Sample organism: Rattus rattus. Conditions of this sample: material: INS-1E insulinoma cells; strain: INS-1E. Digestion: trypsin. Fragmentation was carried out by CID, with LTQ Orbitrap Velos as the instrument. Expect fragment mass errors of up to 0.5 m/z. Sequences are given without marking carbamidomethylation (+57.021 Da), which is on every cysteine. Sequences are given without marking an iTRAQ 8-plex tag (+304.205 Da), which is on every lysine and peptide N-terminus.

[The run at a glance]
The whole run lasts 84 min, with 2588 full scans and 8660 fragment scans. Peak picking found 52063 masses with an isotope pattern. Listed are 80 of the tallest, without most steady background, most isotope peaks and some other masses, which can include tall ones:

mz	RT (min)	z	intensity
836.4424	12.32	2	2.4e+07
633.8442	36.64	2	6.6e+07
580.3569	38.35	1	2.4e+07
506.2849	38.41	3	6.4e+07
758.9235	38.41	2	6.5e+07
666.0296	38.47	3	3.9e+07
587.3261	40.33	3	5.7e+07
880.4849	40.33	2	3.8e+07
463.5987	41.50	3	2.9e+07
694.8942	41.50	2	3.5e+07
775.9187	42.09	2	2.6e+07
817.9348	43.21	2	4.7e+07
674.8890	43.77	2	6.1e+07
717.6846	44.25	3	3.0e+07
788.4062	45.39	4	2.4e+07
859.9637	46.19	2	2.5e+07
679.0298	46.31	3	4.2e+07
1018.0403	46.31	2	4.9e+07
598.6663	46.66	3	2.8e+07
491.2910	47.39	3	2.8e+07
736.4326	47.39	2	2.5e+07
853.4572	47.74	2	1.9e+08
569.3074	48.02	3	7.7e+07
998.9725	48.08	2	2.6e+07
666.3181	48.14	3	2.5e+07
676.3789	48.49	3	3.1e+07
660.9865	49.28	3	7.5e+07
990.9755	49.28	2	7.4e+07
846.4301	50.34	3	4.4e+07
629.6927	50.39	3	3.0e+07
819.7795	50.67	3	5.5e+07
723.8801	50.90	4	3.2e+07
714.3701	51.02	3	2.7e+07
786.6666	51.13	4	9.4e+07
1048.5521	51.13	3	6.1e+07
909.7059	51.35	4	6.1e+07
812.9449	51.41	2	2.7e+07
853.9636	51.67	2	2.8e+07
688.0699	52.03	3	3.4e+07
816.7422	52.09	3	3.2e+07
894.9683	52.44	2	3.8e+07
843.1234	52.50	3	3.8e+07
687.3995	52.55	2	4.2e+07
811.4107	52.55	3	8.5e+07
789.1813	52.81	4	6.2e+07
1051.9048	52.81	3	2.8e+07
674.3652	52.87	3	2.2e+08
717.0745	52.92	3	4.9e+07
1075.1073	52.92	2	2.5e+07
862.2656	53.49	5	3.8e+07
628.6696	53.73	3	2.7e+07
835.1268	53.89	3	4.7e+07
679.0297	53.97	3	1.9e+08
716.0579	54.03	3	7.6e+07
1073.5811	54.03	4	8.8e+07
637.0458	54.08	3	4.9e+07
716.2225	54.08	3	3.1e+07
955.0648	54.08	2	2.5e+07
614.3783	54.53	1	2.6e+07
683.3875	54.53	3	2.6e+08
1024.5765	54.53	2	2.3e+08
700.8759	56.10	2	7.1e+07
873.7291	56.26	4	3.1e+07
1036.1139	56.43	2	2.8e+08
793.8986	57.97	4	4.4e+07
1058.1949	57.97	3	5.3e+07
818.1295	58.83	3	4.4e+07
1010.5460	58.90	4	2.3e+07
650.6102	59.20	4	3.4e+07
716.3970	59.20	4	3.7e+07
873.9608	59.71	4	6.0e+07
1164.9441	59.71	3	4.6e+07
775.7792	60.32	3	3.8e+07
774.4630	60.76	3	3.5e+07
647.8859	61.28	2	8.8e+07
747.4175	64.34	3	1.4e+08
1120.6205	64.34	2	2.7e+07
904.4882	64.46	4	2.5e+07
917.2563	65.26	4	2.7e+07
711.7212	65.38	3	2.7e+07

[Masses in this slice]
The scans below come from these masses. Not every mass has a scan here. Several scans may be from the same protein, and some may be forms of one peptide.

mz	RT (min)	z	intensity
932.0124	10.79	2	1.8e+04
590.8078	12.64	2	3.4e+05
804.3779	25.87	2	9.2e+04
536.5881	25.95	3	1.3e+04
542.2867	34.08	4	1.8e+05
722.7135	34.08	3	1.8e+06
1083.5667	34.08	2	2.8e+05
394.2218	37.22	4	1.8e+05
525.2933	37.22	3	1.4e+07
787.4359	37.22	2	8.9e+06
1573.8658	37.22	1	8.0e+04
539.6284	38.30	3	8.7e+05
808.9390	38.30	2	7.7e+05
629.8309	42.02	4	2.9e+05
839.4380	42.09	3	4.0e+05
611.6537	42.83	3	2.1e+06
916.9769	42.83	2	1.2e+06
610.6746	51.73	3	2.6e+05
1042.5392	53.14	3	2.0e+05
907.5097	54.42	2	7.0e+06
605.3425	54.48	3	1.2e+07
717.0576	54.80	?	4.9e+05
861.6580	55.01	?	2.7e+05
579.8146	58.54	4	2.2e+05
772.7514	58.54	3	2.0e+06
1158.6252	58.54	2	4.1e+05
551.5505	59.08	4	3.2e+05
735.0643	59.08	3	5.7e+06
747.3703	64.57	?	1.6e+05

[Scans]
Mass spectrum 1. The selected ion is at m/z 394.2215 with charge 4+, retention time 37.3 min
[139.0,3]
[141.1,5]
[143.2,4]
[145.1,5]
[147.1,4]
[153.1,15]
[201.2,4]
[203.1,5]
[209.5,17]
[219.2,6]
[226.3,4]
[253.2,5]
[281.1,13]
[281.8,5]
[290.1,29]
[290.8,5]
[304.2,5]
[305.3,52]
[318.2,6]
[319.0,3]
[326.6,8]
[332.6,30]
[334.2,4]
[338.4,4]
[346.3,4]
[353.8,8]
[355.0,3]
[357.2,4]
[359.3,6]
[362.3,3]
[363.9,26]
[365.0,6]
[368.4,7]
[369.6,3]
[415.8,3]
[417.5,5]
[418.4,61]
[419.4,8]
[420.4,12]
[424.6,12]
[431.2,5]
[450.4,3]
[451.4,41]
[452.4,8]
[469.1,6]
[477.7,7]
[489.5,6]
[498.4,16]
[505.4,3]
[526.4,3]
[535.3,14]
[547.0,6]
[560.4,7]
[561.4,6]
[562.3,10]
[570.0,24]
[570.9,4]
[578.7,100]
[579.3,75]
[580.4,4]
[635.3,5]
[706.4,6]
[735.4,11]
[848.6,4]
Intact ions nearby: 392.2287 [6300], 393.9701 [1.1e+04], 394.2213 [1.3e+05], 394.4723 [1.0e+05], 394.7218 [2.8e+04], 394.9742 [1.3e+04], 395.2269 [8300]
Potential peptides:
1. ISDDLM[+15.9949]QK, almost certain
From: 26S proteasome non-ATPase regulatory subunit 3 (Psmd3, A6HIT6, Rattus norvegicus)
Peak assignments: 451.4: y1, 579.3: y2, 290.1: y2²⁺, 363.9: y3²⁺, 420.4: y4²⁺, 535.3: y6²⁺, 578.7: y7²⁺, 418.4: b1, 505.4: b2, 735.4: b4, 848.6: b5, 424.6: b5²⁺, 498.4: b6²⁺, 570.0: y7-H2O²⁺, 562.3: b7²⁺ or y2-NH3, 419.4: b1 isotope, 452.4: y1 isotope, 580.4: y2 isotope

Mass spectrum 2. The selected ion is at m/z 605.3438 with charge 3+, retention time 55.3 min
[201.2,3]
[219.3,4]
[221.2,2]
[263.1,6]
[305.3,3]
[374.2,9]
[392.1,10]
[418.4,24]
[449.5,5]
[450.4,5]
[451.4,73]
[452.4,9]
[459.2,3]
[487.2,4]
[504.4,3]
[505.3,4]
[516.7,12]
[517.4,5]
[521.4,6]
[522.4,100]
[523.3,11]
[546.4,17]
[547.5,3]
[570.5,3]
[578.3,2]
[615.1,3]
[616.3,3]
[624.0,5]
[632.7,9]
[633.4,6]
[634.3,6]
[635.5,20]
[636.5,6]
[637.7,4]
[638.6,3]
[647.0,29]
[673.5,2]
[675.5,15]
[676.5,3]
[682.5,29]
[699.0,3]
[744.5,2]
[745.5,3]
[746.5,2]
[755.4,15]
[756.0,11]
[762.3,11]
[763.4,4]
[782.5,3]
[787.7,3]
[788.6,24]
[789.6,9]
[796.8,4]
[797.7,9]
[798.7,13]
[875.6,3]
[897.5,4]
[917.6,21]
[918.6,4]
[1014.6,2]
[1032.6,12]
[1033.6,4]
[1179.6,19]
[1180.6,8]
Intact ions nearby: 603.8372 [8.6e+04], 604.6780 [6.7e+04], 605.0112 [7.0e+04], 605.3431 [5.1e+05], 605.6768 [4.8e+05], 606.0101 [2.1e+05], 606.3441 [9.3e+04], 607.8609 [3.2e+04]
Potential peptides:
1. IQELEDM[+15.9949]LAK, almost certain
From: Lamin-B1 (Lmnb1, P70615, Rattus norvegicus)
Peak assignments: 451.4: y1, 522.4: y2, 635.5: y3, 782.5: y4, 392.1: y4²⁺, 897.5: y5, 449.5: y5²⁺, 570.5: y7²⁺, 699.0: y9²⁺, 418.4: b1, 546.4: b2, 675.5: b3, 788.6: b4, 917.6: b5, 1032.6: b6, 516.7: b6²⁺, 1179.6: b7, 647.0: b8²⁺, 682.5: b9²⁺, 504.4: y2-H2O, 1014.6: b6-H2O, 673.5: b9-H2O²⁺, 452.4: y1 isotope, 523.3: y2 isotope, 547.5: b2 isotope, 636.5: y3 isotope, 676.5: b3 isotope, 789.6: b4 isotope, 918.6: b5 isotope, 1033.6: b6 isotope, 1180.6: b7 isotope

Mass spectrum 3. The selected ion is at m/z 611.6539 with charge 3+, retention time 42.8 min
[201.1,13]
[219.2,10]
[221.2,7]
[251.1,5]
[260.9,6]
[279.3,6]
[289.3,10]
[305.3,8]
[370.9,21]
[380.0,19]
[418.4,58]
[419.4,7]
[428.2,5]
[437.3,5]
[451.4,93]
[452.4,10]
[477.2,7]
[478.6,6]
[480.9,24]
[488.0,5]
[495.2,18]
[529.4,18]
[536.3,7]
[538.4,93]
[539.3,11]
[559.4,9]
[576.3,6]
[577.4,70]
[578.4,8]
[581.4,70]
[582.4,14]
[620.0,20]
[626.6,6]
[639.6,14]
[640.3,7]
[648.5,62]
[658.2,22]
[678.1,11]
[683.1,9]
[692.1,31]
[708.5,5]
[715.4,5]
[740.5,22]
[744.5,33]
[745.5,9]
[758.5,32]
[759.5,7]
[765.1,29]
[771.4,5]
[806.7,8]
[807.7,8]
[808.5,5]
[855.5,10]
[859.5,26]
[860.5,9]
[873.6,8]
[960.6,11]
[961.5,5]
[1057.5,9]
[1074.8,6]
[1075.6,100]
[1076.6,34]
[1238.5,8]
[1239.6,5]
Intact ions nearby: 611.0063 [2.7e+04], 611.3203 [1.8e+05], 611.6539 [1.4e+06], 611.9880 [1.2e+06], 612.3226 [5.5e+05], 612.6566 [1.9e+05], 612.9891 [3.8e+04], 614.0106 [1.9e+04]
Potential peptides:
1. LYYDTDYGSK, almost certain
From: Something about silencing protein 10 (Utp3, Q6AXX4, Rattus norvegicus)
Peak assignments: 451.4: y1, 758.5: y4, 380.0: y4²⁺, 873.6: y5, 437.3: y5²⁺, 488.0: y6²⁺, 708.5: y9²⁺, 418.4: b1, 581.4: b2, 744.5: b3, 859.5: b4, 960.6: b5, 480.9: b5²⁺, 1075.6: b6, 1238.5: b7, 620.0: b7²⁺, 648.5: b8²⁺, 692.1: b9²⁺, 577.4: y3-H2O, 740.5: y4-H2O, 536.3: y7-H2O²⁺, 1057.5: b6-H2O, 529.4: b6-H2O²⁺, 639.6: b8-H2O²⁺, 683.1: b9-H2O²⁺, 538.4: y2 or b6²⁺, 419.4: b1 isotope, 452.4: y1 isotope, 582.4: b2 isotope, 745.5: b3 isotope, 759.5: y4 isotope, 860.5: b4 isotope, 961.5: b5 isotope, 1076.6: b6 isotope, 1239.6: b7 isotope

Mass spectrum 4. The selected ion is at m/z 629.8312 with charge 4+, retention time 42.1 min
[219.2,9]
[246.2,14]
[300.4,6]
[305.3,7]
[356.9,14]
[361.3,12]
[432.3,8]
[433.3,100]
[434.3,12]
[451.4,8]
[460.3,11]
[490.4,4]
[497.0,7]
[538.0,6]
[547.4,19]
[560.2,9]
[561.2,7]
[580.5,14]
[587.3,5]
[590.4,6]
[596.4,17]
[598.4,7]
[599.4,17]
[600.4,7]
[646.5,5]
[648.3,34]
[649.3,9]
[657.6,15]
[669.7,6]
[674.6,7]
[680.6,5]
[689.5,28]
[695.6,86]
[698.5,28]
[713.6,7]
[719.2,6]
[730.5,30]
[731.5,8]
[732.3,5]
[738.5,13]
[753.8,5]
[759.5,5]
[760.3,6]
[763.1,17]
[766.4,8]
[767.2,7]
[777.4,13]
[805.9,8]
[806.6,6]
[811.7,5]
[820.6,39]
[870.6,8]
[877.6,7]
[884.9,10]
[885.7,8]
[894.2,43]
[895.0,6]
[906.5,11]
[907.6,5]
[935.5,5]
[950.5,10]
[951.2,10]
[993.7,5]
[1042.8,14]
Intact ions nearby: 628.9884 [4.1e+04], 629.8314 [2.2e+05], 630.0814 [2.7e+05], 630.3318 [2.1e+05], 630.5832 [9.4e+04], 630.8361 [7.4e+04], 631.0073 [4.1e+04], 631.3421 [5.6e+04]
Potential peptides:
1. QPSLFDEGKEETSVDAR, almost certain
From: Exosome complex component 10 (Exosc10, D4A1X2, Rattus norvegicus)
Peak assignments: 246.2: y2, 361.3: y3, 460.3: y4, 547.4: y5, 648.3: y6, 777.4: y7, 906.5: y8, 698.5: y10²⁺, 763.1: y11²⁺, 820.6: y12²⁺, 894.2: y13²⁺, 596.4: y13³⁺, 950.5: y14²⁺, 1042.8: y16²⁺, 695.6: y16³⁺, 433.3: b1, 730.5: b4, 877.6: b5, 805.9: b9²⁺, 870.6: b10²⁺, 599.4: b3-H2O, 713.6: b4-NH3, 689.5: y10-H2O²⁺ or y16-H2O³⁺, 434.3: b1 isotope, 649.3: y6 isotope, 731.5: b4 isotope, 907.6: y8 isotope

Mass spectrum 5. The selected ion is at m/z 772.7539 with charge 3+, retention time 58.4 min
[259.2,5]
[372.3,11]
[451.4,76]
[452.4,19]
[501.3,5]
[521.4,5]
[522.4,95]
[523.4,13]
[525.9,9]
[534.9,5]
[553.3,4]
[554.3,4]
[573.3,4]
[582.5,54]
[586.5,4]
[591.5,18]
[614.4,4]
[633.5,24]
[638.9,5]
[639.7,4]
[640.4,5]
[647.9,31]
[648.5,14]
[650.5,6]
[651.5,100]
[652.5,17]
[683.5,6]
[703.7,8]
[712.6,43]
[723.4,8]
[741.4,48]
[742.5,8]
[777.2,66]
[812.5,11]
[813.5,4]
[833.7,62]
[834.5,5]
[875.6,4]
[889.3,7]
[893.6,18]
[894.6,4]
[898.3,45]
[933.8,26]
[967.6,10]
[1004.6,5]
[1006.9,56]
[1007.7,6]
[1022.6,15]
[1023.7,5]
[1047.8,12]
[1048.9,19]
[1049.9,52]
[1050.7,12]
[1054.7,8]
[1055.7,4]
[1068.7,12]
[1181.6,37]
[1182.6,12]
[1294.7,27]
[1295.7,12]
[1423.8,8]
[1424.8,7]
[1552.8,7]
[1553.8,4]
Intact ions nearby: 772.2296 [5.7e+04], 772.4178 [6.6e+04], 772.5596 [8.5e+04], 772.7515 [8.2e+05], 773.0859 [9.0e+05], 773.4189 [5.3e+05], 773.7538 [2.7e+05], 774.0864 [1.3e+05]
Potential peptides:
1. M[+15.9949]TSTPETLLEEIEAK, almost certain
From: UPF3B, regulator of nonsense mediated mRNA decay (Upf3b, A0A0U1RRP3, Rattus norvegicus)
Peak assignments: 451.4: y1, 522.4: y2, 651.5: y3, 893.6: y5, 1022.6: y6, 553.3: b2, 640.4: b3, 741.4: b4, 967.6: b6, 1068.7: b7, 534.9: b7²⁺, 1181.6: b8, 591.5: b8²⁺, 1294.7: b9, 647.9: b9²⁺, 1423.8: b10, 712.6: b10²⁺, 1552.8: b11, 777.2: b11²⁺, 833.7: b12²⁺, 898.3: b13²⁺, 933.8: b14²⁺, 633.5: y3-H2O, 875.6: y5-H2O, 1004.6: y6-H2O, 723.4: b4-H2O, 525.9: b7-H2O²⁺, 582.5: b8-H2O²⁺, 638.9: b9-H2O²⁺, 703.7: b10-H2O²⁺, 523.4: y2 isotope, 652.5: y3 isotope, 742.5: b4 isotope, 894.6: y5 isotope, 1023.7: y6 isotope, 1182.6: b8 isotope, 1295.7: b9 isotope, 1424.8: b10 isotope, 1553.8: b11 isotope

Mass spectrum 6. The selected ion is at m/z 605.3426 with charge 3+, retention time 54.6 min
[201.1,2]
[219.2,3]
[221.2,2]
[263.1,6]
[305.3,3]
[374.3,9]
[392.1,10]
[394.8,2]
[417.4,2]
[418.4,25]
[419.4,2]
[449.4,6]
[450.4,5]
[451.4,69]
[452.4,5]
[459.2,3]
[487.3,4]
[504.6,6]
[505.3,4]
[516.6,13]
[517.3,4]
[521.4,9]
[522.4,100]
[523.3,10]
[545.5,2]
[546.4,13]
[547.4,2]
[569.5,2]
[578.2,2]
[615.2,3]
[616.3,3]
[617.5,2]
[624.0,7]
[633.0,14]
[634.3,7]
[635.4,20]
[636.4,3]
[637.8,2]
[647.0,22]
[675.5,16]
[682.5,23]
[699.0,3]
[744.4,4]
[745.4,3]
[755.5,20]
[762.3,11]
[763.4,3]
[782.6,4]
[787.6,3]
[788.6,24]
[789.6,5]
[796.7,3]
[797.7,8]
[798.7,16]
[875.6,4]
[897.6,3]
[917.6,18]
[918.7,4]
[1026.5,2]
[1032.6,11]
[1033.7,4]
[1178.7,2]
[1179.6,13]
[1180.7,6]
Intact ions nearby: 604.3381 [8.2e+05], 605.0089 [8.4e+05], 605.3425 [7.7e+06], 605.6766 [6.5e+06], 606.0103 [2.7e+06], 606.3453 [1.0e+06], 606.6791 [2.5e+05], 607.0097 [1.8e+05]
The same precursor as scan 2. The peaks in common include scan 2's y1, y2, y3, y4, y4²⁺, y5, y5²⁺ and y9²⁺.
Potential peptides:
1. IQELEDM[+15.9949]LAK, almost certain
From: Lamin-B1 (Lmnb1, P70615, Rattus norvegicus)
Peak assignments: 451.4: y1, 522.4: y2, 635.4: y3, 782.6: y4, 392.1: y4²⁺, 897.6: y5, 449.4: y5²⁺, 1026.5: y6, 699.0: y9²⁺, 418.4: b1, 546.4: b2, 675.5: b3, 788.6: b4, 917.6: b5, 1032.6: b6, 516.6: b6²⁺, 1179.6: b7, 647.0: b8²⁺, 682.5: b9²⁺, 419.4: b1 isotope, 452.4: y1 isotope, 523.3: y2 isotope, 547.4: b2 isotope, 636.4: y3 isotope, 789.6: b4 isotope, 918.7: b5 isotope, 1033.7: b6 isotope, 1180.7: b7 isotope

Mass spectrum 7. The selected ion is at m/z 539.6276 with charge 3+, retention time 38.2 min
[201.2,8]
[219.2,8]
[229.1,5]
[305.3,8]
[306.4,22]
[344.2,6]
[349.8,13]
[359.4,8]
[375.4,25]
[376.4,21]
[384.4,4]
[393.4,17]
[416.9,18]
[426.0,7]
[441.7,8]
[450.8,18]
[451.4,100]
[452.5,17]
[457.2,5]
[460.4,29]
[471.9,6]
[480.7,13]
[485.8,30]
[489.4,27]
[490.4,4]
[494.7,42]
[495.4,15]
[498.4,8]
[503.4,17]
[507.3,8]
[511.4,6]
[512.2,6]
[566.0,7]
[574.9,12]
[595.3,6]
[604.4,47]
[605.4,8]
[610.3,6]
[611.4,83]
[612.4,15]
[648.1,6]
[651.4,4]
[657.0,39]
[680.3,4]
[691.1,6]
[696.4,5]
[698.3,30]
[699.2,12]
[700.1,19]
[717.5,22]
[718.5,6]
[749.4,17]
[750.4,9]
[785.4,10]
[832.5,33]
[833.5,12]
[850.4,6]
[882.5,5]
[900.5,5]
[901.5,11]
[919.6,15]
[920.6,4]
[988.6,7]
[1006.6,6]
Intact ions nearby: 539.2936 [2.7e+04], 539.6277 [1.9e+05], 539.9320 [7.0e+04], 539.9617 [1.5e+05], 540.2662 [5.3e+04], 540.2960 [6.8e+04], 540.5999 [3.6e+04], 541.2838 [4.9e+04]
Potential peptides:
1. ALDLDSSCK, almost certain
From: Stress-induced-phosphoprotein 1 (Stip1, O35814, Rattus norvegicus)
Peak assignments: 451.4: y1, 611.4: y2, 306.4: y2²⁺, 698.3: y3, 349.8: y3²⁺, 785.4: y4, 393.4: y4²⁺, 900.5: y5, 450.8: y5²⁺, 507.3: y6²⁺, 489.4: b2, 604.4: b3, 717.5: b4, 359.4: b4²⁺, 832.5: b5, 416.9: b5²⁺, 919.6: b6, 460.4: b6²⁺, 1006.6: b7, 680.3: y3-H2O, 882.5: y5-H2O, 441.7: y5-H2O²⁺, 498.4: y6-H2O²⁺, 901.5: b6-H2O, 988.6: b7-H2O, 494.7: b7-H2O²⁺, 574.9: b8-H2O²⁺, 452.5: y1 isotope, 490.4: b2 isotope, 605.4: b3 isotope, 612.4: y2 isotope, 699.2: y3 isotope, 718.5: b4 isotope, 833.5: b5 isotope, 920.6: b6 isotope

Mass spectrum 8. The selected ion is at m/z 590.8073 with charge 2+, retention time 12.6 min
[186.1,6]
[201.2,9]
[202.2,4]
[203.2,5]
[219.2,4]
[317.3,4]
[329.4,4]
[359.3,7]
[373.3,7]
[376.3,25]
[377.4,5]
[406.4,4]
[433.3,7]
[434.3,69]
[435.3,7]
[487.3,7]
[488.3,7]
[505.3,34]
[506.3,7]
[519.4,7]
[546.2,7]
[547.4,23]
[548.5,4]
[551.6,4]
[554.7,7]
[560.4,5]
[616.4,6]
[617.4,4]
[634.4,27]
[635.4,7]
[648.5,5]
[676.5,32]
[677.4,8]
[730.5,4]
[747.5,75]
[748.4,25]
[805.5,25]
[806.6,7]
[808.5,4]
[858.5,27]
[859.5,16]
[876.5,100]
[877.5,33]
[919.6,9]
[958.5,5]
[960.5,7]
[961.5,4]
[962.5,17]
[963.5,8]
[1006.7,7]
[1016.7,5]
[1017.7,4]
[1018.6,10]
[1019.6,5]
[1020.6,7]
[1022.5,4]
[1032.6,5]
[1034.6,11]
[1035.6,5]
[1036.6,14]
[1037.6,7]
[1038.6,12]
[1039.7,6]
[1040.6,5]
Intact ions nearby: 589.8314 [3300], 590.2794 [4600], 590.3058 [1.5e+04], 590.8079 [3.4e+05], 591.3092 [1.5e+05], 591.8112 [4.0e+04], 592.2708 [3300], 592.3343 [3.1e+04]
Potential peptides:
1. EIEENSR, almost certain
From: Pyridoxal-dependent decarboxylase domain-containing protein 1 (Pdxdc1, A0A1W2Q6L1, Rattus norvegicus)
Peak assignments: 376.3: y3, 505.3: y4, 634.4: y5, 747.5: y6, 434.3: b1, 547.4: b2, 676.5: b3, 805.5: b4, 919.6: b5, 1006.7: b6, 359.3: y3-NH3, 487.3: y4-H2O, 616.4: y5-H2O, 730.5: y6-NH3, 406.4: a1, 519.4: a2, 648.5: a3, 377.4: y3 isotope, 435.3: b1 isotope, 506.3: y4 isotope, 548.5: b2 isotope, 635.4: y5 isotope, 677.4: b3 isotope, 748.4: y6 isotope, 806.6: b4 isotope

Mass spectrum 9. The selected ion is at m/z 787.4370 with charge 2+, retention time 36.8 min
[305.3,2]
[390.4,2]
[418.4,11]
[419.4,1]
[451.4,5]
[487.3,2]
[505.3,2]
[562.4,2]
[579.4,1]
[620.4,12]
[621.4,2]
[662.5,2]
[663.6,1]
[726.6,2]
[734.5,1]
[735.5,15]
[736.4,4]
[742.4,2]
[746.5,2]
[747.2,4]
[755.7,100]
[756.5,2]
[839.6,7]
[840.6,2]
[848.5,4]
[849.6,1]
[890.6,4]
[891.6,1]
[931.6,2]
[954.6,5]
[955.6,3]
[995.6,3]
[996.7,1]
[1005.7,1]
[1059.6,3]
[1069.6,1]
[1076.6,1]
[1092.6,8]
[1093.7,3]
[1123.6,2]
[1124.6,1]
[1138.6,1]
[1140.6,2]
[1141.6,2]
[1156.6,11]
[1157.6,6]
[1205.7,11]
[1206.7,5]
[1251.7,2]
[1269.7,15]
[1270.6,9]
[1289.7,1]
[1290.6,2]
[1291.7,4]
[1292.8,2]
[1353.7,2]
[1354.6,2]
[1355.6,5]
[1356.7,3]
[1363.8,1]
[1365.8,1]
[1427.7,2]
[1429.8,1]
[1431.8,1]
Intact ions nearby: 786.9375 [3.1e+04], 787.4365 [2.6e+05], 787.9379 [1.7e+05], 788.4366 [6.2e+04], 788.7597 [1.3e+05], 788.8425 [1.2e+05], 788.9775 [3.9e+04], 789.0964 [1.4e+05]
Same neutral mass as scan 1, in a different charge state and at about the same time. Shared peaks include scan 1's b1, b4, b5, y1 and y2.
Potential peptides:
1. ISDDLM[+15.9949]QK, almost certain
From: 26S proteasome non-ATPase regulatory subunit 3 (Psmd3, A6HIT6, Rattus norvegicus)
Peak assignments: 451.4: y1, 579.4: y2, 839.6: y4, 954.6: y5, 1156.6: y7, 418.4: b1, 620.4: b3, 735.5: b4, 848.5: b5, 995.6: b6, 1123.6: b7, 562.4: y2-NH3, 390.4: a1, 419.4: b1 isotope, 621.4: b3 isotope, 736.4: b4 isotope, 840.6: y4 isotope, 849.6: b5 isotope, 955.6: y5 isotope, 996.7: b6 isotope, 1124.6: b7 isotope, 1157.6: y7 isotope

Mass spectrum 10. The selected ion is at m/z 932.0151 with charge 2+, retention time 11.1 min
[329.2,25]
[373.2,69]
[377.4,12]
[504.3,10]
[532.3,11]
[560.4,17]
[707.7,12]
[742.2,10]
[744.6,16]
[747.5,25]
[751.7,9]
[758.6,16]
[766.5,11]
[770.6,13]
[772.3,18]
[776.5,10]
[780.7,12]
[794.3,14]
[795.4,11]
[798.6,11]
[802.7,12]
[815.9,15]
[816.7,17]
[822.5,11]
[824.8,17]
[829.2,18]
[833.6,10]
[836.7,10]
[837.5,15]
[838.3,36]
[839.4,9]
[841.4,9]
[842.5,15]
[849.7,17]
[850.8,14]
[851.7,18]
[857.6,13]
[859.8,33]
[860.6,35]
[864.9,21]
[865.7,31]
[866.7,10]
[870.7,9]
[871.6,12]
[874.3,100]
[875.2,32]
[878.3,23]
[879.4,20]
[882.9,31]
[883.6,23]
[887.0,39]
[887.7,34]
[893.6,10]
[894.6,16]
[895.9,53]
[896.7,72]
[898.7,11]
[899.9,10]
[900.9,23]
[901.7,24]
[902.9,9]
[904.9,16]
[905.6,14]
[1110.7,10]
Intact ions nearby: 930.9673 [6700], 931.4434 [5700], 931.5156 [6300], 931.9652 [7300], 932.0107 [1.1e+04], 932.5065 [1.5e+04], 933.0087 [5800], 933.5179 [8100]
Potential peptides: no confident match

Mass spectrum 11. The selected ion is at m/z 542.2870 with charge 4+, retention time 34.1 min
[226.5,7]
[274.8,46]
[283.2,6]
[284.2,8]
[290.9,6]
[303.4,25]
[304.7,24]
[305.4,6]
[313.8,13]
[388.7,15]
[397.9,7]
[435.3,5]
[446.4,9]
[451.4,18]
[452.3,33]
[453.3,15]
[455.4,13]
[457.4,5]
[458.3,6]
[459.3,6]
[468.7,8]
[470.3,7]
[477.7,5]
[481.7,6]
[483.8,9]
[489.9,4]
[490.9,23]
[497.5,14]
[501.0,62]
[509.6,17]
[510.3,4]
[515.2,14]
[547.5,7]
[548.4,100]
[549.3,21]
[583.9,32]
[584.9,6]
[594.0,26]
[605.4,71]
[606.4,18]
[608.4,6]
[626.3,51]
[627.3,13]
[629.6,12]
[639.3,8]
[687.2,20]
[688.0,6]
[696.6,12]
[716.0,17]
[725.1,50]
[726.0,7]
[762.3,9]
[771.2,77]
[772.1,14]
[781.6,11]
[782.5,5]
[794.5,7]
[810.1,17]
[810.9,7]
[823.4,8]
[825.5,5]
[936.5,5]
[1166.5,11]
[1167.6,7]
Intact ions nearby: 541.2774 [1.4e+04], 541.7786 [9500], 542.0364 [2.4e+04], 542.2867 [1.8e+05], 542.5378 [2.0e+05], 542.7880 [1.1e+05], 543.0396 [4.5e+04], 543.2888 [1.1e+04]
Potential peptides:
1. M[+15.9949]SSPADADAPGAGLGPK, almost certain
From: Vav guanine nucleotide exchange factor 2 (Vav2, A0ABK0LN59, Rattus norvegicus)
Peak assignments: 451.4: y1, 548.4: y2, 274.8: y2²⁺, 605.4: y3, 303.4: y3²⁺, 501.0: y8²⁺, 594.0: y10²⁺, 629.6: y11²⁺, 687.2: y12²⁺, 771.2: y14²⁺, 452.3: b1, 626.3: b3, 313.8: b3²⁺, 794.5: b5, 455.4: b6²⁺, 490.9: b7²⁺, 1166.5: b9, 583.9: b9²⁺, 696.6: b12²⁺, 725.1: b13²⁺, 781.6: b14²⁺, 810.1: b15²⁺, 608.4: b3-H2O, 716.0: b13-H2O²⁺, 549.3: y2 isotope, 606.4: y3 isotope, 627.3: b3 isotope, 1167.6: b9 isotope

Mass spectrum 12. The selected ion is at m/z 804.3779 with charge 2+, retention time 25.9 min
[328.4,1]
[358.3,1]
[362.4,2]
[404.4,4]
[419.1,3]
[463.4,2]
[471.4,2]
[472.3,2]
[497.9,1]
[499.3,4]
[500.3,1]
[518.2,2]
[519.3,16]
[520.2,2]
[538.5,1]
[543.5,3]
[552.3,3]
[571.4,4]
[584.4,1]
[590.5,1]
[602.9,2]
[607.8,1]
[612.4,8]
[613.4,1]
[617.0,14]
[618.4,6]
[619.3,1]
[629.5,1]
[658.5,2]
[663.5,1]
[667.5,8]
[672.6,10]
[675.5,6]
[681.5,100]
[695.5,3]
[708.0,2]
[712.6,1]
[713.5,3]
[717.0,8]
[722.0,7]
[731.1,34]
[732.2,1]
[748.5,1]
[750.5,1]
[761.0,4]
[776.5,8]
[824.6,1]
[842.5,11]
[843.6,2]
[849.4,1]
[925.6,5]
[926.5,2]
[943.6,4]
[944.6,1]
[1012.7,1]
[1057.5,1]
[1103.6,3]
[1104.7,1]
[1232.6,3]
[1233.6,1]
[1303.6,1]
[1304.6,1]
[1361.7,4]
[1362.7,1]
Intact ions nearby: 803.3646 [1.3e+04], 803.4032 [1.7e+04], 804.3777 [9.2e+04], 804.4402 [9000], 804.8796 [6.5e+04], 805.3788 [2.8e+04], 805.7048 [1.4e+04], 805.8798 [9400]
Potential peptides:
1. GHLTETCEEVE, almost certain
From: Testis development-related protein (Tdrp, Q498E2, Rattus norvegicus)
Peak assignments: 499.3: b2, 612.4: b3, 713.5: b4, 842.5: b5, 943.6: b6, 1103.6: b7, 552.3: b7²⁺, 1232.6: b8, 617.0: b8²⁺, 1361.7: b9, 681.5: b9²⁺, 731.1: b10²⁺, 695.5: b4-H2O, 925.6: b6-H2O, 672.6: b9-H2O²⁺, 500.3: b2 isotope, 613.4: b3 isotope, 843.6: b5 isotope, 926.5: b6-H2O isotope, 944.6: b6 isotope, 1104.7: b7 isotope, 1233.6: b8 isotope, 1362.7: b9 isotope

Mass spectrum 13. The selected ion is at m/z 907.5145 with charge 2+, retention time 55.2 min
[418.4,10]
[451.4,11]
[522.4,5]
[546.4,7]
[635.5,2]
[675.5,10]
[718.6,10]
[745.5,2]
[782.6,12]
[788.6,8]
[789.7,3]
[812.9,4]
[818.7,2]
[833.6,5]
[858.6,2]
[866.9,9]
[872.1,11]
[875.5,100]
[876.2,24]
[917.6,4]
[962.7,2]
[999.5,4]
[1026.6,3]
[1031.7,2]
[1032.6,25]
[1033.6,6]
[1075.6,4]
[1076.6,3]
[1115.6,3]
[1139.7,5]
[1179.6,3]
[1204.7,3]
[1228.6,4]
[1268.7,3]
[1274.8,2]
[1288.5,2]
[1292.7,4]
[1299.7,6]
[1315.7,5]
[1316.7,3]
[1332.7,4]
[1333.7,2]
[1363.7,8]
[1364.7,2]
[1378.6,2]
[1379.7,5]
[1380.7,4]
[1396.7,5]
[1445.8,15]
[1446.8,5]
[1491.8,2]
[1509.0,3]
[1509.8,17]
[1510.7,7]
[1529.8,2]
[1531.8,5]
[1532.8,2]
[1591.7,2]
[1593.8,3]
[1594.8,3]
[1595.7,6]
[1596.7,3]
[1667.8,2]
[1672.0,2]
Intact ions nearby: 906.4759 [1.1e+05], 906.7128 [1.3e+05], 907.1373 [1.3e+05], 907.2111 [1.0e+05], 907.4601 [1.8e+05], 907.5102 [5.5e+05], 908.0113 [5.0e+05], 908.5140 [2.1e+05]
The same neutral mass as scan 2, in a different charge state and at about the same time. Recurring here: scan 2's b4, b5, b6, b7, y1, y2, y3 and y4.
Potential peptides:
1. IQELEDM[+15.9949]LAK, almost certain
From: Lamin-B1 (Lmnb1, P70615, Rattus norvegicus)
Peak assignments: 451.4: y1, 522.4: y2, 635.5: y3, 782.6: y4, 1026.6: y6, 1139.7: y7, 1268.7: y8, 1396.7: y9, 418.4: b1, 546.4: b2, 675.5: b3, 788.6: b4, 917.6: b5, 1032.6: b6, 1179.6: b7, 1292.7: b8, 1363.7: b9, 1379.7: y9-NH3, 1274.8: b8-H2O, 789.7: b4 isotope, 1033.6: b6 isotope, 1364.7: b9 isotope, 1380.7: y9-NH3 isotope

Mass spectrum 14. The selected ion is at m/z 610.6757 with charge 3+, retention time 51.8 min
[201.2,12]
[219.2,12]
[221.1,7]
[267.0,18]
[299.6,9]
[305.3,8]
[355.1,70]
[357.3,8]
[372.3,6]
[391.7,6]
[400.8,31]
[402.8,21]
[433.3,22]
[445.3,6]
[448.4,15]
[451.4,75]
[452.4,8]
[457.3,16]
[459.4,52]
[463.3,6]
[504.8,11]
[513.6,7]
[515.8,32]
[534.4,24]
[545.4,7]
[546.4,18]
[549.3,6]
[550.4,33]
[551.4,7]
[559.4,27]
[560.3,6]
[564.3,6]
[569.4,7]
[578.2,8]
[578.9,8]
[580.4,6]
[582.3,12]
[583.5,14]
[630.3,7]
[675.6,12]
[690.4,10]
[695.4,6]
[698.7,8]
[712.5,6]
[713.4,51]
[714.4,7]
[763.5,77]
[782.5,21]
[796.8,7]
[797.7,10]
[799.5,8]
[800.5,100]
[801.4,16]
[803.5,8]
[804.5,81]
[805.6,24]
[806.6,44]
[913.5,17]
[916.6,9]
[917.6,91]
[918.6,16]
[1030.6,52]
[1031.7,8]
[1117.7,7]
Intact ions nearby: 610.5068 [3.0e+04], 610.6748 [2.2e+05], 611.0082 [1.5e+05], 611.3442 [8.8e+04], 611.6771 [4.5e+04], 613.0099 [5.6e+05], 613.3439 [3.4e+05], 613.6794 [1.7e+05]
Potential peptides:
1. QLEELLSDM[+15.9949]K, almost certain
From: Chromodomain-helicase-DNA-binding protein 4 (Chd4, E9PU01, Rattus norvegicus)
Peak assignments: 451.4: y1, 713.4: y3, 357.3: y3²⁺, 800.5: y4, 400.8: y4²⁺, 913.5: y5, 457.3: y5²⁺, 433.3: b1, 546.4: b2, 675.6: b3, 804.5: b4, 402.8: b4²⁺, 917.6: b5, 459.4: b5²⁺, 1030.6: b6, 515.8: b6²⁺, 1117.7: b7, 559.4: b7²⁺, 580.4: y2-H2O, 695.4: y3-H2O, 782.5: y4-H2O, 448.4: y5-H2O²⁺, 504.8: y6-H2O²⁺, 569.4: y7-H2O²⁺, 550.4: b7-H2O²⁺, 690.4: b9²⁺ or y9-H2O²⁺, 452.4: y1 isotope, 714.4: y3 isotope, 801.4: y4 isotope, 805.6: b4 isotope, 918.6: b5 isotope, 1031.7: b6 isotope

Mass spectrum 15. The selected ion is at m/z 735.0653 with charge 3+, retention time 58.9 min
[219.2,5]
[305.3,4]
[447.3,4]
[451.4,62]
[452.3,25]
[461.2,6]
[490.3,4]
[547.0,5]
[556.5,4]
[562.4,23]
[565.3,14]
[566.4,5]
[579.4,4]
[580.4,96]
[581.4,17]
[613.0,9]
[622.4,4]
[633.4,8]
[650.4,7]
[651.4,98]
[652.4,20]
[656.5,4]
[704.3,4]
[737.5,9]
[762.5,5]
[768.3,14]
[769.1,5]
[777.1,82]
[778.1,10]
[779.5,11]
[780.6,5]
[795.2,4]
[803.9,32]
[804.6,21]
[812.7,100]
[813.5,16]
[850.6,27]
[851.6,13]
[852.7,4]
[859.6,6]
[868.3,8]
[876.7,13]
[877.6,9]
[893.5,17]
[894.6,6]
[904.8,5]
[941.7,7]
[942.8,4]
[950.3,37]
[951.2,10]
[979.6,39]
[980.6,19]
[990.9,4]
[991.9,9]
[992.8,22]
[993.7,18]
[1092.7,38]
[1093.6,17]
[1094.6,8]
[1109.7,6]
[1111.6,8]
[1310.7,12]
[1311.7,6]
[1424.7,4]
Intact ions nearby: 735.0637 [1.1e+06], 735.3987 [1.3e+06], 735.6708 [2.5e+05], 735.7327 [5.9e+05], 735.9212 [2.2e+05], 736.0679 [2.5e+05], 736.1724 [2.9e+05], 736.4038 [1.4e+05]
Potential peptides:
1. FLGDIEIW[+31.9898]NQAEK, highly likely
From: Threonine--tRNA ligase 1, cytoplasmic (Tars1, Q5XHY5, Rattus norvegicus)
Peak assignments: 451.4: y1, 580.4: y2, 651.4: y3, 779.5: y4, 893.5: y5, 447.3: y5²⁺, 1111.6: y6, 556.5: y6²⁺, 613.0: y7²⁺, 876.7: y12²⁺, 565.3: b2, 622.4: b3, 737.5: b4, 850.6: b5, 979.6: b6, 490.3: b6²⁺, 1092.7: b7, 547.0: b7²⁺, 1310.7: b8, 1424.7: b9, 777.1: b10²⁺, 812.7: b11²⁺, 562.4: y2-H2O, 633.4: y3-H2O, 762.5: y4-NH3, 566.4: b2 isotope, 581.4: y2 isotope, 652.4: y3 isotope, 780.6: y4 isotope, 851.6: b5 isotope, 894.6: y5 isotope, 980.6: b6 isotope, 1093.6: b7 isotope, 1311.7: b8 isotope

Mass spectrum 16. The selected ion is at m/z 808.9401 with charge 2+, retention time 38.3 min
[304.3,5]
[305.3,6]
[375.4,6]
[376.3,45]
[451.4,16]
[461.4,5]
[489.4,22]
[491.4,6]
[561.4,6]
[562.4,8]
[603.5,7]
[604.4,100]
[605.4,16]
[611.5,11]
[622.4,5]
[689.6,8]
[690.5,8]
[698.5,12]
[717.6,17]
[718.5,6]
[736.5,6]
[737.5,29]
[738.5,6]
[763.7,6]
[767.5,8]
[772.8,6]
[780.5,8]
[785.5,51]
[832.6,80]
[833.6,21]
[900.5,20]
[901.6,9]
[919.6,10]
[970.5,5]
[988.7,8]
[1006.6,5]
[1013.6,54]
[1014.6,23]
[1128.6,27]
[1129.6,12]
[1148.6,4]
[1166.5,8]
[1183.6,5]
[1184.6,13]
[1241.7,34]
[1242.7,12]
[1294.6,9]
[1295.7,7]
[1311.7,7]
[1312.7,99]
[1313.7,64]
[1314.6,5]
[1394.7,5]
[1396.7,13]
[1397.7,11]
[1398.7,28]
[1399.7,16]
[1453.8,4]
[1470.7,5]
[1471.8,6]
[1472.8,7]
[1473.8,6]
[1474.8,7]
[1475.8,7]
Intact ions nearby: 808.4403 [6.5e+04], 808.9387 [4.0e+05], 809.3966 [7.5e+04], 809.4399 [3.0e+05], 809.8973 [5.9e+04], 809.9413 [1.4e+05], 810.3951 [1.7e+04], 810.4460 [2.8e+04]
Same neutral mass as scan 7, at another charge and at about the same time. The peaks in common include that scan's b5, b6, b7, y1, y2, y3, y4 and y5.
Potential peptides:
1. ALDLDSSCK, almost certain
From: Stress-induced-phosphoprotein 1 (Stip1, O35814, Rattus norvegicus)
Peak assignments: 451.4: y1, 611.5: y2, 698.5: y3, 785.5: y4, 900.5: y5, 1013.6: y6, 1128.6: y7, 1241.7: y8, 376.3: b1, 489.4: b2, 604.4: b3, 717.6: b4, 832.6: b5, 919.6: b6, 1006.6: b7, 1166.5: b8, 767.5: y4-H2O, 988.7: b7-H2O, 1148.6: b8-H2O, 461.4: a2, 605.4: b3 isotope, 718.5: b4 isotope, 833.6: b5 isotope, 1014.6: y6 isotope, 1129.6: y7 isotope, 1242.7: y8 isotope

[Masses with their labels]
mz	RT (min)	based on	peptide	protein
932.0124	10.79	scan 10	unknown	-
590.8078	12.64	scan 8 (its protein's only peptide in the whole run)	EIEENSR	Pdxdc1 (rests on one peptide)
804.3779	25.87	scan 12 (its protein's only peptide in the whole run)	GHLTETCEEVE	Tdrp (rests on one peptide)
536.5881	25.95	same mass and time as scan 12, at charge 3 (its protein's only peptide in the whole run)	GHLTETCEEVE	Tdrp (rests on one peptide)
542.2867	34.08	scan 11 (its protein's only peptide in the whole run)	M[+15.9949]SSPADADAPGAGLGPK	Vav2 (rests on one peptide)
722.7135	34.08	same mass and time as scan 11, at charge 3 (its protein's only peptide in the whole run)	M[+15.9949]SSPADADAPGAGLGPK	Vav2 (rests on one peptide)
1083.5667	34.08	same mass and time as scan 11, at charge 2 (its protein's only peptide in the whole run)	M[+15.9949]SSPADADAPGAGLGPK	Vav2 (rests on one peptide)
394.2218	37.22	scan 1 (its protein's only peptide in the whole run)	ISDDLM[+15.9949]QK	Psmd3 (rests on one peptide)
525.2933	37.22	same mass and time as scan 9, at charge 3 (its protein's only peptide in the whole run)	ISDDLM[+15.9949]QK	Psmd3 (rests on one peptide)
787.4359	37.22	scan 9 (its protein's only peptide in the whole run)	ISDDLM[+15.9949]QK	Psmd3 (rests on one peptide)
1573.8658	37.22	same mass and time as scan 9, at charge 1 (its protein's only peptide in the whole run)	ISDDLM[+15.9949]QK	Psmd3 (rests on one peptide)
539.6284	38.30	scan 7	ALDLDSSCK	Stip1
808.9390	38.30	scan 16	ALDLDSSCK	Stip1
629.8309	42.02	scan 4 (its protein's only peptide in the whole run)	QPSLFDEGKEETSVDAR	Exosc10 (rests on one peptide)
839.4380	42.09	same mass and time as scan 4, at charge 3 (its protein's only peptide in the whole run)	QPSLFDEGKEETSVDAR	Exosc10 (rests on one peptide)
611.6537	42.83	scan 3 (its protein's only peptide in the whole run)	LYYDTDYGSK	Utp3 (rests on one peptide)
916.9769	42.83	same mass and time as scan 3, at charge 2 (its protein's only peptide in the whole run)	LYYDTDYGSK	Utp3 (rests on one peptide)
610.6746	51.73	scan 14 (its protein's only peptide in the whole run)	QLEELLSDM[+15.9949]K	Chd4 (rests on one peptide)
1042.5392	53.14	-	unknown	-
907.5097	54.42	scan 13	IQELEDM[+15.9949]LAK	Lmnb1
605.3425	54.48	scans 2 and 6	IQELEDM[+15.9949]LAK	Lmnb1
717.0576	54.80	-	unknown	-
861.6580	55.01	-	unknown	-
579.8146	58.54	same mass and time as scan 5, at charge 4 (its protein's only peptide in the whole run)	M[+15.9949]TSTPETLLEEIEAK	Upf3b (rests on one peptide)
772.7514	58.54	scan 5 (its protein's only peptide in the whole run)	M[+15.9949]TSTPETLLEEIEAK	Upf3b (rests on one peptide)
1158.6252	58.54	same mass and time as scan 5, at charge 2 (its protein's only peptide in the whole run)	M[+15.9949]TSTPETLLEEIEAK	Upf3b (rests on one peptide)
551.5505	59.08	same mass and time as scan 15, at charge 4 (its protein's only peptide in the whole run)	FLGDIEIW[+31.9898]NQAEK	Tars1 (rests on one peptide)
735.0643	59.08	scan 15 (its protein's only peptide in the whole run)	FLGDIEIW[+31.9898]NQAEK	Tars1 (rests on one peptide)
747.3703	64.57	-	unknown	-